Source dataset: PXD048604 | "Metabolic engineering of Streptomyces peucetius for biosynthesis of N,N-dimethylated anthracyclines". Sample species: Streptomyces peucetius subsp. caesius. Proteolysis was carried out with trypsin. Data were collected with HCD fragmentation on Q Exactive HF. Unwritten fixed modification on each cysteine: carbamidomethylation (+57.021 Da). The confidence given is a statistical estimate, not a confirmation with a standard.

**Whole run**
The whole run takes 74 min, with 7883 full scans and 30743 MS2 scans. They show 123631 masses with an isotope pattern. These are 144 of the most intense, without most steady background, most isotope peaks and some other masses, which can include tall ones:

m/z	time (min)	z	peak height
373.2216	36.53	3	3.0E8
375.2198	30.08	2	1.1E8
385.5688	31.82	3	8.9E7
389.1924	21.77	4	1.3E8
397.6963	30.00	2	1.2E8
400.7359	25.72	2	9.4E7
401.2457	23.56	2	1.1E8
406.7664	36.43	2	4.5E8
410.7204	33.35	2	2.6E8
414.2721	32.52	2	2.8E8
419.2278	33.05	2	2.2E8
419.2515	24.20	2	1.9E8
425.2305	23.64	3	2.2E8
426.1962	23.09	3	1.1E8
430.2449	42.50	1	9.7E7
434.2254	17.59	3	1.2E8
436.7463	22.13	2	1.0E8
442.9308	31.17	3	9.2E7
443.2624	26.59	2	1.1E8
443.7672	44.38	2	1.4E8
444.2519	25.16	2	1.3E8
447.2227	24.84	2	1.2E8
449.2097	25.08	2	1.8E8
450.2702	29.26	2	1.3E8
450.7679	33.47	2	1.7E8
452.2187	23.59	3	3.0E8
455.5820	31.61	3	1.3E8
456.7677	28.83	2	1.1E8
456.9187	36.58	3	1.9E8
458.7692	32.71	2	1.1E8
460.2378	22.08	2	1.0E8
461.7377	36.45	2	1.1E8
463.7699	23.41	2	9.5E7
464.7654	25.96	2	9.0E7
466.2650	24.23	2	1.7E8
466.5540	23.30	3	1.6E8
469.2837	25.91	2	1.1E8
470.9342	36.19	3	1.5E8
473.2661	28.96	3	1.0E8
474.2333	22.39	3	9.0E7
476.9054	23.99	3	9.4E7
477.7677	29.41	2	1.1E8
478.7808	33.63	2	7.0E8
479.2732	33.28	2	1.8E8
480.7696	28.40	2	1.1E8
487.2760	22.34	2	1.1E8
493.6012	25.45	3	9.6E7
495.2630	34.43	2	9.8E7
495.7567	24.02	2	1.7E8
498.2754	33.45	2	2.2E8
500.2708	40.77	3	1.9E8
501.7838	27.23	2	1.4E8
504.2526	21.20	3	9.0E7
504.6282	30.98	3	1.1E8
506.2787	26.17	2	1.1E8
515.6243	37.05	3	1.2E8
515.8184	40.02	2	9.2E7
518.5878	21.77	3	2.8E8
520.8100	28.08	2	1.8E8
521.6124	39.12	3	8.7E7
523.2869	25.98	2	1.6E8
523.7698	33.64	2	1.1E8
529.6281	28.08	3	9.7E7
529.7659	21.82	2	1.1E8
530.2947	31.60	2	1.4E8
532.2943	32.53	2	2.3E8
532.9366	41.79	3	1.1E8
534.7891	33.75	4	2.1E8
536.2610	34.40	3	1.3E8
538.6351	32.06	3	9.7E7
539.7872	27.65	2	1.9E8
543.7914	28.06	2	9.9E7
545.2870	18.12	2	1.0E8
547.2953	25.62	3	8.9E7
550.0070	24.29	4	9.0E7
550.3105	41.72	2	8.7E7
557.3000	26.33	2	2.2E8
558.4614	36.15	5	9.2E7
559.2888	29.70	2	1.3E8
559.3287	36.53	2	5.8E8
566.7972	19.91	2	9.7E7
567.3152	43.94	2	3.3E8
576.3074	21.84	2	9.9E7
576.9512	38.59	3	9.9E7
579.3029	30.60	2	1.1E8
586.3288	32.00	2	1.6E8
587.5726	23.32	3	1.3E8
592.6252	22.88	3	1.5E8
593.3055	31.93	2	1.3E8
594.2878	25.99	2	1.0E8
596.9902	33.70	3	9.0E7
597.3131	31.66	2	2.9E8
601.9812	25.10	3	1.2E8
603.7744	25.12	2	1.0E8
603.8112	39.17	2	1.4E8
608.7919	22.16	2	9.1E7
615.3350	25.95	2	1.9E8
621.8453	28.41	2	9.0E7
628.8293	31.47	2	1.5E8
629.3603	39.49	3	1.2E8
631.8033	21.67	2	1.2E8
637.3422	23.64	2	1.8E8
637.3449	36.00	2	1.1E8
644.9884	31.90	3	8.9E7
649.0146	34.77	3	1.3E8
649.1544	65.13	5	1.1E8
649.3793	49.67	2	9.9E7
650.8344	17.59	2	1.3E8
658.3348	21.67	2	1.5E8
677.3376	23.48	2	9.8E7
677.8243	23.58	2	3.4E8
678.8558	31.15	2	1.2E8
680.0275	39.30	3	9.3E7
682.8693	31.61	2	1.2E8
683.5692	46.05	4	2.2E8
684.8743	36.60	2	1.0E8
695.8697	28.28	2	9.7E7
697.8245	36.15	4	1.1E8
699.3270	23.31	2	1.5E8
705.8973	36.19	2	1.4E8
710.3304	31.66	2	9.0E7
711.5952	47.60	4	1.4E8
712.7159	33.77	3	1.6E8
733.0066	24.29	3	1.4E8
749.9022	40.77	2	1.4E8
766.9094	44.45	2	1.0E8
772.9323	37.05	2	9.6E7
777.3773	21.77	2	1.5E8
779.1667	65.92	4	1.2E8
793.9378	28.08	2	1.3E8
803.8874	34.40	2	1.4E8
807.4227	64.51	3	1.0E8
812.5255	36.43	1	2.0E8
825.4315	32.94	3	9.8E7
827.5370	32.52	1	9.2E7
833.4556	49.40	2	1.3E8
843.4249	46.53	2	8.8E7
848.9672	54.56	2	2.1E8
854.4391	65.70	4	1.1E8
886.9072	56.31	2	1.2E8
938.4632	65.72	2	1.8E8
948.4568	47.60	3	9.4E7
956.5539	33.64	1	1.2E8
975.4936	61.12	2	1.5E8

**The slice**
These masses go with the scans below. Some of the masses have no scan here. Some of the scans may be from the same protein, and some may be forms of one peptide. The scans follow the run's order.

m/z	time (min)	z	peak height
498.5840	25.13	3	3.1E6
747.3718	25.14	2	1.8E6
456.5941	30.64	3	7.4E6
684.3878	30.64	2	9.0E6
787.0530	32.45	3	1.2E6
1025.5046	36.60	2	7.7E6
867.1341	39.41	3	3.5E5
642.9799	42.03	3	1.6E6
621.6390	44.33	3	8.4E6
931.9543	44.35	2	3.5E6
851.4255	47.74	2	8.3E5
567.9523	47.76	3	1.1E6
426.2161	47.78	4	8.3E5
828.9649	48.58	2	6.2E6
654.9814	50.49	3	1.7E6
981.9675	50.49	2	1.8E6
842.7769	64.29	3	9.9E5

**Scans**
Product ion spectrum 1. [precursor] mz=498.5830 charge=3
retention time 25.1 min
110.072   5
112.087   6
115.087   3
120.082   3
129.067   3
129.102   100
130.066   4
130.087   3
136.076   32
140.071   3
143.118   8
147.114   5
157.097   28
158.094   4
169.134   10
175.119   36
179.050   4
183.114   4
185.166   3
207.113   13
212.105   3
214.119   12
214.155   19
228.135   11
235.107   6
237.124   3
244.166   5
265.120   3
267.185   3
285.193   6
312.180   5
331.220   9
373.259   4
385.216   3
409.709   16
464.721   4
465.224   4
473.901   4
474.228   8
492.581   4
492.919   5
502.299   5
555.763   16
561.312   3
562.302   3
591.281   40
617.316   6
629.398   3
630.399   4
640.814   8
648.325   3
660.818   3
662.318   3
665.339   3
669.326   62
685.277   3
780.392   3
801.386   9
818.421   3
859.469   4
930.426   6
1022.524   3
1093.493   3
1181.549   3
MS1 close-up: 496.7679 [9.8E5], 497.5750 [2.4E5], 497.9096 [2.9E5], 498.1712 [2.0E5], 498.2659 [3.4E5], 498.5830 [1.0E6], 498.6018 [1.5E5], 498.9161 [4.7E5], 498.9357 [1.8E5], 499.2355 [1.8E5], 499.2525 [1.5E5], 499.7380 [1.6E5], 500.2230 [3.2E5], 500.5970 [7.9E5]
What each peak is:
112.087,Imm-R-NH3
129.067,int. GA
129.102,a2
136.076,Imm-Y
157.097,b2
158.094,y1-NH3
175.119,y1
207.113,int. AY-CO
214.119,b3
228.135,int. GVA
235.107,int. AY
331.220,y2
409.709,y7^2
465.224,y8-H2O^2
474.228,y8^2
492.581,parent-H2O^3
492.919,parent-H2O^3 iso1
555.763,y9^2
561.312,y4
591.281,y10^2
640.814,y11^2
660.818,y12-NH3^2
669.326,y12^2
801.386,y7-NH3
818.421,y7
930.426,y8-NH3
1093.493,y9-NH3
1181.549,y10
Leading candidate: GVGVAYEGAETERR
Est. probability: 0.99

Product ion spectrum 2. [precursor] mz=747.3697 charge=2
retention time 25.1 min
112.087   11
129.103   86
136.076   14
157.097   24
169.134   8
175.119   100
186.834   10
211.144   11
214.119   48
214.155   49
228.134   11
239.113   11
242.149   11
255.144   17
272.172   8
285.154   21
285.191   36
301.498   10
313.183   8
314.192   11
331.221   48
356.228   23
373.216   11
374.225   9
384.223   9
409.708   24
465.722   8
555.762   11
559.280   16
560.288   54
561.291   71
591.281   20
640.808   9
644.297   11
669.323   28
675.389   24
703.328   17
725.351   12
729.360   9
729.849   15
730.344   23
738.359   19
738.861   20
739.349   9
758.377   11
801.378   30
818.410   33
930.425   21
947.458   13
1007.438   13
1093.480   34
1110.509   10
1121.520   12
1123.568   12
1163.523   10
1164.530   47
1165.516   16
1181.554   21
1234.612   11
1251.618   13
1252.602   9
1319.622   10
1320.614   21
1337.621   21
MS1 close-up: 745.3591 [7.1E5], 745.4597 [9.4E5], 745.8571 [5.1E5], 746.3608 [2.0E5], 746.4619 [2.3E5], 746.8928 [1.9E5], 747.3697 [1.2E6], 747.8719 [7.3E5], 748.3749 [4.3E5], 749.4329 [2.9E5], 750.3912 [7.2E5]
The same neutral mass as scan 1, in a different charge state and at about the same time. The peaks in common include scan 1's y2, y7, y7^2, y9^2, y10, y10^2, y11^2 and y12^2.
What each peak is:
112.087,Imm-R-NH3
129.103,a2
136.076,Imm-Y
157.097,b2
175.119,y1
214.119,b3
228.134,int. GVA
285.191,a4
313.183,b4
314.192,y2-NH3
331.221,y2
356.228,a5
384.223,b5
409.708,y7^2
465.722,y8-NH3^2
555.762,y9^2
591.281,y10^2
640.808,y11^2
669.323,y12^2
738.359,parent-H2O^2
738.861,parent-NH3^2
801.378,y7-NH3
818.410,y7
930.425,y8-NH3
947.458,y8
1093.480,y9-NH3
1110.509,y9
1163.523,b12
1164.530,y10-NH3
1181.554,y10
1319.622,b13
1320.614,y12-NH3
Leading candidate: GVGVAYEGAETERR
Est. probability: 0.99

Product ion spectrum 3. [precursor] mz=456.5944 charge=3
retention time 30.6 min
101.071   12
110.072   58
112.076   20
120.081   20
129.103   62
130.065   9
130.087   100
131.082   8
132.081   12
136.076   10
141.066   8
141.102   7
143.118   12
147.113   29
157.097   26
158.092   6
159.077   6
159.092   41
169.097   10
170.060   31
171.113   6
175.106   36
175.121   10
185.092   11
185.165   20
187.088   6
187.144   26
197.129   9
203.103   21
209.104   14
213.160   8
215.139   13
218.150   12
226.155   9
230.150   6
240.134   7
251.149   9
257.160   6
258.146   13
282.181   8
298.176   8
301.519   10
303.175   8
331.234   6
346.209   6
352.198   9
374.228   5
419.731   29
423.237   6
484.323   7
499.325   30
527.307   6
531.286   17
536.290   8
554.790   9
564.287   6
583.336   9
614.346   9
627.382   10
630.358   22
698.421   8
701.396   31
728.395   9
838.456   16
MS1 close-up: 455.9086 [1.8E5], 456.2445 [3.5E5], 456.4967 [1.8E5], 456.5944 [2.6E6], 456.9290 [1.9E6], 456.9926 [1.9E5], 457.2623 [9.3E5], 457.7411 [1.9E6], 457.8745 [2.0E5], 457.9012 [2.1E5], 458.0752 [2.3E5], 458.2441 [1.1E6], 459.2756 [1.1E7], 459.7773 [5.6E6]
What each peak is:
101.071,Imm-Q
110.072,Imm-H
129.103,y1-H2O
130.087,y1-NH3
147.113,y1
175.106,a2
185.092,b2-H2O
203.103,b2
257.160,y2-H2O
258.146,y2-NH3
298.176,b3-H2O
346.209,y3
352.198,int. TLH
419.731,y8^2
423.237,int. TLHA
531.286,y5
583.336,y11^2
630.358,y6
701.396,y7
838.456,y8
Leading candidate: TTLTLHAVANAQK
Est. probability: 0.99
From: Protein RecA (recA, A0ABY6IDK2)

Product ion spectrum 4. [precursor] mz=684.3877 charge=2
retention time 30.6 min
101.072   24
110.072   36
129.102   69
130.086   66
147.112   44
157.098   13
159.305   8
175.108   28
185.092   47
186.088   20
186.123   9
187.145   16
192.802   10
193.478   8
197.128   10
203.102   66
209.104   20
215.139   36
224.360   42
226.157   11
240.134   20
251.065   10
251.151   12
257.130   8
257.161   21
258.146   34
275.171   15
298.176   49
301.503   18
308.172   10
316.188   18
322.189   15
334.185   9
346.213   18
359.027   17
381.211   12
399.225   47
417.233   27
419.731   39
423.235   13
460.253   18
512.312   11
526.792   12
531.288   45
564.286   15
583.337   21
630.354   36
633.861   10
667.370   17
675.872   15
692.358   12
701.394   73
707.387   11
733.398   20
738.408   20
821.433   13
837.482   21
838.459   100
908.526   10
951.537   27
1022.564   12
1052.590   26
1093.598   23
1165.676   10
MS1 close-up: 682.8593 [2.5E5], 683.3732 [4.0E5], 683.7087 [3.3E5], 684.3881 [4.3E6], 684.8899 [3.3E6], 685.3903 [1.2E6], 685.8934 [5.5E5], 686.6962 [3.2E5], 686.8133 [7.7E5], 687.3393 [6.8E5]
Same neutral mass as scan 3, at another charge and at about the same time. Recurring here: scan 3's y1, y3, y5, y6, y7, y8, y8^2 and y11^2.
What each peak is:
101.072,Imm-Q
110.072,Imm-H
129.102,y1-H2O
130.086,y1-NH3
147.112,y1
175.108,a2
185.092,b2-H2O
186.088,int. AN
187.145,int. TL-CO
197.128,int. TL-H2O
203.102,b2
209.104,int. HA
215.139,int. TL
251.151,int. LH
257.161,y2-H2O
258.146,y2-NH3
275.171,y2
298.176,b3-H2O
308.172,int. HAV
316.188,b3
322.189,int. LHA
346.213,y3
399.225,b4-H2O
417.233,b4
419.731,y8^2
423.235,int. TLHA
460.253,y4
512.312,b5-H2O
526.792,y10^2
531.288,y5
583.337,y11^2
630.354,y6
633.861,y12^2
667.370,b6
675.872,parent-NH3^2
701.394,y7
738.408,b7
821.433,y8-NH3
837.482,b8
838.459,y8
908.526,b9
951.537,y9
1022.564,b10
1052.590,y10
1093.598,b11
1165.676,y11
Leading candidate: TTLTLHAVANAQK
Est. probability: 0.99
From: Protein RecA (recA, A0ABY6IDK2)

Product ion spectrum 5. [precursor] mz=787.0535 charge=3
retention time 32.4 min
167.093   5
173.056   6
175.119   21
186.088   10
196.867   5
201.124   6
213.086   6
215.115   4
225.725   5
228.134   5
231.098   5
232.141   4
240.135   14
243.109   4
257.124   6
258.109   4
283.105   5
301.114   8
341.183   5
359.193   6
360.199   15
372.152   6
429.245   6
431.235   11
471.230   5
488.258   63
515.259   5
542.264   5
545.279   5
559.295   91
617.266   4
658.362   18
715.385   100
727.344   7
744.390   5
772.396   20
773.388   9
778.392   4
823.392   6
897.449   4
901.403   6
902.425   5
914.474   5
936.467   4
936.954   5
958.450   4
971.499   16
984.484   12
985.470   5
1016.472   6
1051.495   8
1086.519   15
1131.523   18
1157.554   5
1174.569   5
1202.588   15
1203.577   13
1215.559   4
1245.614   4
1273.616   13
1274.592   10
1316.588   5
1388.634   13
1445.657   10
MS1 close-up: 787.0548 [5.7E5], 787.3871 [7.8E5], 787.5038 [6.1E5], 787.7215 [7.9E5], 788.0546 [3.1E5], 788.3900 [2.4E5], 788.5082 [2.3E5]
What each peak is: nothing assigned
Leading candidate: not identified

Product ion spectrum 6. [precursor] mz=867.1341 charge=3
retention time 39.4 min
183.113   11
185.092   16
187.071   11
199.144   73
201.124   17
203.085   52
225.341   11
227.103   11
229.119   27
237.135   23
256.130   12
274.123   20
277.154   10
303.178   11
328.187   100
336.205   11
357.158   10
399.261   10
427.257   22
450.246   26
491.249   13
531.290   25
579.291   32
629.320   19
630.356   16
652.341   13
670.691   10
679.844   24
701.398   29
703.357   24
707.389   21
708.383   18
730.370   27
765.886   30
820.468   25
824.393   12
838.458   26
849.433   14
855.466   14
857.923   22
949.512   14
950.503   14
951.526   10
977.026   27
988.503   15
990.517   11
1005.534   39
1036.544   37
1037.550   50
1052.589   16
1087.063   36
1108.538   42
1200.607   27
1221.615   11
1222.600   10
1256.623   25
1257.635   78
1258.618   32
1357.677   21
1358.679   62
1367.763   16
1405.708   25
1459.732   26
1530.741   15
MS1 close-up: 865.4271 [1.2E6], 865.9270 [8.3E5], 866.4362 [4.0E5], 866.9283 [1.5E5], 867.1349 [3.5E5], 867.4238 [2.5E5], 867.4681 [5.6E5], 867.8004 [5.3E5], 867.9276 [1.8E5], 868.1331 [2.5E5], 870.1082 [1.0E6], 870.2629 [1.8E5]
Relative to scan 3, the neutral mass is about 1231.62 Da heavier. Shared peaks include that scan's y5, y6, y7 and y8.
What each peak is:
199.144,b2
328.187,b3
399.261,a4
427.257,b4
491.249,int. VEVY
531.290,y5
629.320,b6-H2O
630.356,y6
701.398,y7
765.886,b15-NH3^2
820.468,y16^2
838.458,y8
855.466,y17-NH3^2
951.526,y9
977.026,y19^2
1005.534,y20^2
1052.589,y10
1087.063,y21^2
1367.763,y13
Leading candidate: VVEVYGPESSGKTTLTLHAVANAQK
Est. probability: 0.99
From: Protein RecA (recA, A0ABY6IDK2)
Another precursor seems to contribute: AMATTGYSELKEFQR, charge 2, m/z 866.42; its peaks: b2 203.085, b3 274.123, y2 303.178, y3 450.246, y4 579.291, y5 707.389, y7 949.512, y8 1036.544, y10 1256.623, y11 1357.677

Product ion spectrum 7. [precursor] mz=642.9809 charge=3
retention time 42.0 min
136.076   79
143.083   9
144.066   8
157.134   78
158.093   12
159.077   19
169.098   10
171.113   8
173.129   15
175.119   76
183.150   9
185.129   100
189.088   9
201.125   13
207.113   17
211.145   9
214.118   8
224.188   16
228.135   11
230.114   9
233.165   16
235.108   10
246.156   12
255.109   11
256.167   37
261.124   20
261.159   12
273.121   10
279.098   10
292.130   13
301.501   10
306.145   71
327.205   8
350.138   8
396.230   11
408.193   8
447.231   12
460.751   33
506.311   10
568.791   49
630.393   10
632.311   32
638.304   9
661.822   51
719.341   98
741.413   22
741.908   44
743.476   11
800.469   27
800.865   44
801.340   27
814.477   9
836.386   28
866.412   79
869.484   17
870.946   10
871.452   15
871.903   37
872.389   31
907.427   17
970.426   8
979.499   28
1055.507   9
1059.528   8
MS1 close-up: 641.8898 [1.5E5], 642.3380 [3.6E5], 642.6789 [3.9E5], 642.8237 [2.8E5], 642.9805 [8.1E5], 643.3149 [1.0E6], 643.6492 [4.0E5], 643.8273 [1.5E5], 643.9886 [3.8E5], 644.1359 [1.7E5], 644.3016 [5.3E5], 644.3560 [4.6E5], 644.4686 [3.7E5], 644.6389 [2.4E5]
What each peak is:
136.076,Imm-Y
143.083,int. AA
157.134,a2
158.093,y1-NH3
175.119,y1
185.129,b2
207.113,int. AY-CO
214.118,int. AAA
233.165,int. FL-CO
235.108,int. AY
256.167,b3
261.159,int. FL
279.098,int. YD
306.145,int. AAY
327.205,b4
350.138,int. AYD
396.230,y6^2
460.751,y7^2
506.311,y4
568.791,y9^2
661.822,y11^2
719.341,y12^2
800.865,y13^2
836.386,y14^2
871.903,y15^2
907.427,y16^2
Leading candidate: LAAAYDADTDEERAFLR
Est. probability: 0.99
From: Acyl-CoA dehydrogenase family protein (OGH68_29650, A0ABY6IDY3)

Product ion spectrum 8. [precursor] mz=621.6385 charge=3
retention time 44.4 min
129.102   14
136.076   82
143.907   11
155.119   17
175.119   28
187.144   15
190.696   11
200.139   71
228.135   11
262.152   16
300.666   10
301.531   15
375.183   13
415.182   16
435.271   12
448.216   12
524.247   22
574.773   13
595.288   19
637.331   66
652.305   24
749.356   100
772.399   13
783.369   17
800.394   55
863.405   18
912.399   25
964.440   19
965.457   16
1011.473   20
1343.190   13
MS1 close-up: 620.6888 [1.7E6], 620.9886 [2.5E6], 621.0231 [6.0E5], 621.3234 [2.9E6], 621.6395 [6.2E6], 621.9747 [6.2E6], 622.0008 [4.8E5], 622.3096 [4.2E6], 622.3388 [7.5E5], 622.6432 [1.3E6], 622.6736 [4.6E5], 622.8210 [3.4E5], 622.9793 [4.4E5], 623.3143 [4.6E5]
What each peak is:
136.076,Imm-Y
175.119,y1
375.183,y7^2
448.216,y4
524.247,b5
595.288,y5
637.331,b6
652.305,y6
749.356,y7
772.399,a7
800.394,b7
863.405,y8
964.440,y9
Leading candidate: HGSLELYVTNPGFSGER
Est. probability: 0.99

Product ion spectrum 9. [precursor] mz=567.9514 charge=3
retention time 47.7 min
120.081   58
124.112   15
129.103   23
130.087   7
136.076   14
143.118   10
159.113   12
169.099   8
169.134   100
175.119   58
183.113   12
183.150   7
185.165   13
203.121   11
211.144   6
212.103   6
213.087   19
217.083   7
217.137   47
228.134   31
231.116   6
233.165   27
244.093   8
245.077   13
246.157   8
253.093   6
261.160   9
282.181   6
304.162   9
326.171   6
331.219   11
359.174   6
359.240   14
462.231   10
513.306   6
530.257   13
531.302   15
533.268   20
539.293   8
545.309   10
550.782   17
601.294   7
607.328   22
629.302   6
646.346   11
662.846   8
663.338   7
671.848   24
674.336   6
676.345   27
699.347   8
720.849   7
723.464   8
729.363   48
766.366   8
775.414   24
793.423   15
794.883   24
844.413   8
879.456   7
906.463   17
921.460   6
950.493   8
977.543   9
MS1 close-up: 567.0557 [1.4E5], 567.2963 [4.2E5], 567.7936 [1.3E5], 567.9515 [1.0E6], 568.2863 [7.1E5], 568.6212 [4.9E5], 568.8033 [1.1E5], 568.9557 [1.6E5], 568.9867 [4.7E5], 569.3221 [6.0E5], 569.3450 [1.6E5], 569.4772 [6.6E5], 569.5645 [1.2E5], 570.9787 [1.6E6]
What each peak is:
120.081,Imm-F
175.119,y1
217.137,a2
331.219,y2
530.257,y13^3
531.302,y4
550.782,y9^2
607.328,y10^2
629.302,y5-NH3
662.846,y11-H2O^2
663.338,y11-NH3^2
671.848,y11^2
720.849,y12-NH3^2
729.363,y12^2
766.366,y6-NH3
794.883,y13^2
Leading candidate: LMDELGFLHDAERR
Est. probability: 0.99

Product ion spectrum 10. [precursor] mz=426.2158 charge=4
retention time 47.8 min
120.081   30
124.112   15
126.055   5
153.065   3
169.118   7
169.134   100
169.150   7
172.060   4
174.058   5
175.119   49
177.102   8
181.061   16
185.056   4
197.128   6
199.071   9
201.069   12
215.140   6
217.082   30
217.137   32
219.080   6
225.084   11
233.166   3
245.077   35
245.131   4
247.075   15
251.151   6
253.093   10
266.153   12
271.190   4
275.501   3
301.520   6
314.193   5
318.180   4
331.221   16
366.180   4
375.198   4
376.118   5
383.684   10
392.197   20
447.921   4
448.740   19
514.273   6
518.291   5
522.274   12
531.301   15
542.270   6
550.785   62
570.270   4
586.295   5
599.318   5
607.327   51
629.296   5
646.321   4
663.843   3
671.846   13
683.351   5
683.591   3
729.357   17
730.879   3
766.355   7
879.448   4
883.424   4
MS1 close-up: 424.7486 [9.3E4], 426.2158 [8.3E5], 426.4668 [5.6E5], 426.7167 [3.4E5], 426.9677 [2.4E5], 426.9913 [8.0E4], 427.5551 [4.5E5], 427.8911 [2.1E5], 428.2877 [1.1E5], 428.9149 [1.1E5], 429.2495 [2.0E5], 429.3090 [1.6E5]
Same neutral mass as scan 9, at another charge and at about the same time. Shared peaks include scan 9's y1, y2, y4, y9^2, y10^2, y11^2 and y12^2.
What each peak is:
120.081,Imm-F
175.119,y1
217.082,int. DE-CO
217.137,a2
219.080,int. MD-CO
245.077,int. DE
245.131,b2
247.075,int. MD
251.151,int. LH
253.093,int. HD
266.153,y4^2
314.193,y2-NH3
318.180,int. LGF
331.221,y2
366.180,int. LHD
376.118,int. MDE
383.684,y6-NH3^2
392.197,y6^2
448.740,y7^2
514.273,y4-NH3
522.274,y8^2
531.301,y4
542.270,y9-NH3^2
550.785,y9^2
607.327,y10^2
629.296,y5-NH3
646.321,y5
671.846,y11^2
729.357,y12^2
766.355,y6-NH3
879.448,y7-NH3
Leading candidate: LMDELGFLHDAERR
Est. probability: 0.99

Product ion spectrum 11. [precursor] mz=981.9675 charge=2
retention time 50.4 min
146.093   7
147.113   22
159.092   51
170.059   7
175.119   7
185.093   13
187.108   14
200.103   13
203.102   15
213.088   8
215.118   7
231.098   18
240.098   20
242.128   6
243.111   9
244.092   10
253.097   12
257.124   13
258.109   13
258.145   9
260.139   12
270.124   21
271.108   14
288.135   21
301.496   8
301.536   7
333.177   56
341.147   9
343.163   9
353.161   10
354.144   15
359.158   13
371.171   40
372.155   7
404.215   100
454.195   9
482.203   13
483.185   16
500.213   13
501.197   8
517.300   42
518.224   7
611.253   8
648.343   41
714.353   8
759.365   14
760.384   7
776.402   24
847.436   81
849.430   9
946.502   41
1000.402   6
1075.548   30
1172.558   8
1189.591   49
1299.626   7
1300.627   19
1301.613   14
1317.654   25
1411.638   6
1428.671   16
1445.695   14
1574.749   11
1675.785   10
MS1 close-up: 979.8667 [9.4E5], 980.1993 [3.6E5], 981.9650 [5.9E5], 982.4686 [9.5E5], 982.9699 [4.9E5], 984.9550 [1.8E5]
What each peak is:
147.113,y1
159.092,Imm-W
185.093,int. TT-H2O
200.103,int. AQ
203.102,int. TT
213.088,int. TE-H2O
231.098,int. TE
240.098,int. EQ-H2O
243.111,int. QN
244.092,int. NE
257.124,int. QQ
258.109,int. EQ
258.145,y2-H2O
260.139,a2
270.124,b2-H2O
288.135,b2
333.177,y3
341.147,int. TEQ-H2O
343.163,int. NEV
354.144,int. QNE-H2O
359.158,int. TEQ
371.171,b3-H2O
372.155,int. QNE
404.215,y4
500.213,b4-H2O
517.300,y5
518.224,b4
648.343,y6
714.353,y13-H2O^2
759.365,y7-NH3
776.402,y7
847.436,y8
946.502,y9
1000.402,b8-NH3
1075.548,y10
1172.558,y11-NH3
1189.591,y11
1299.626,y12-H2O
1300.627,y12-NH3
1317.654,y12
1428.671,y13-NH3
1445.695,y13
1574.749,y14
1675.785,y15
Leading candidate: WTTEQQNEVAQMIAGEK
Est. probability: 0.99

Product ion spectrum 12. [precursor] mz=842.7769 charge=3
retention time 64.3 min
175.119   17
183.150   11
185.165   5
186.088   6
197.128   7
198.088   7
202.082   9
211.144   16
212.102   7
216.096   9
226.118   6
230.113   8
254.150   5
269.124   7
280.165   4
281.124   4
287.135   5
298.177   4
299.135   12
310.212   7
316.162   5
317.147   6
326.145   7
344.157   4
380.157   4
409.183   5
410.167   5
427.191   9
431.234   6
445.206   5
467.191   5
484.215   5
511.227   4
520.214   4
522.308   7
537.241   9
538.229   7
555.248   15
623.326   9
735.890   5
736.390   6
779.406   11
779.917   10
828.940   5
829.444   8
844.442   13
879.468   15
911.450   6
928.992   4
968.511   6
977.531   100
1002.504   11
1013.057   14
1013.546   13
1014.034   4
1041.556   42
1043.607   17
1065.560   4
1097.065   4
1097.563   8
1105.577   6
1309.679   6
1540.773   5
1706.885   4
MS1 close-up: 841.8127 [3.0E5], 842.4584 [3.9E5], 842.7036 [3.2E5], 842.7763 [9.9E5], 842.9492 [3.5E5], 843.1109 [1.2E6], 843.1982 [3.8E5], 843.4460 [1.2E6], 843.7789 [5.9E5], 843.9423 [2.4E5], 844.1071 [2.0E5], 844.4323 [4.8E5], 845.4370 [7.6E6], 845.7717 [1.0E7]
What each peak is:
175.119,y1
186.088,int. QG
197.128,int. PV
198.088,b3-H2O
212.102,int. TQ-H2O
216.096,b3
226.118,int. GAP
230.113,int. TQ
269.124,int. GTQ-H2O
280.165,int. PVT-H2O
287.135,int. GTQ
298.177,int. PVT
299.135,b4-H2O
317.147,b4
344.157,int. GGTQ
427.191,b5-H2O
445.206,b5
484.215,b6-H2O
522.308,y9^2
555.248,b7-H2O
735.890,y14^2
736.390,y14^2 iso1
779.406,y15^2
828.940,y16^2
829.444,y16^2 iso1
879.468,y17^2
928.992,y18^2
968.511,y19-H2O^2
977.531,y19^2
1013.057,y20^2
1041.556,y21^2
1043.607,y9
1097.065,y22-NH3^2
1097.563,y22-NH3^2 iso1
1105.577,y22^2
1309.679,y12-NH3
1540.773,y15-NH3
Leading candidate: TGGTQGAPVTVSGSPADVLGWLSGRR
Est. probability: 0.90

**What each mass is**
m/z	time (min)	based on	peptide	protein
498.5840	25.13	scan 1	GVGVAYEGAETERR	-
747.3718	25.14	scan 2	GVGVAYEGAETERR	-
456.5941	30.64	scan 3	TTLTLHAVANAQK	recA
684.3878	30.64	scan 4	TTLTLHAVANAQK	recA
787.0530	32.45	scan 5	unknown	-
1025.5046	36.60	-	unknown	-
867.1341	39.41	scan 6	VVEVYGPESSGKTTLTLHAVANAQK	recA
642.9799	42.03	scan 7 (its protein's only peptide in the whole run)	LAAAYDADTDEERAFLR	Acyl-CoA dehydrogenase family protein (A0ABY6IDY3) (rests on one peptide)
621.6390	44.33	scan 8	HGSLELYVTNPGFSGER	-
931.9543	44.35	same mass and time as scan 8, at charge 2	HGSLELYVTNPGFSGER	-
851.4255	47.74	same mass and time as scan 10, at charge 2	LMDELGFLHDAERR	-
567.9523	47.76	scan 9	LMDELGFLHDAERR	-
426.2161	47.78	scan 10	LMDELGFLHDAERR	-
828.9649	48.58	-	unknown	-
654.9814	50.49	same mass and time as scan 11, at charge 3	WTTEQQNEVAQMIAGEK	-
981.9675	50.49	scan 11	WTTEQQNEVAQMIAGEK	-
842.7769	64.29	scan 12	TGGTQGAPVTVSGSPADVLGWLSGRR	-

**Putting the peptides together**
- Scans 3, 4 and 6: 2 peptides of Protein RecA (recA, A0ABY6IDK2). These scans cover residues 61-85 of its 374 residues.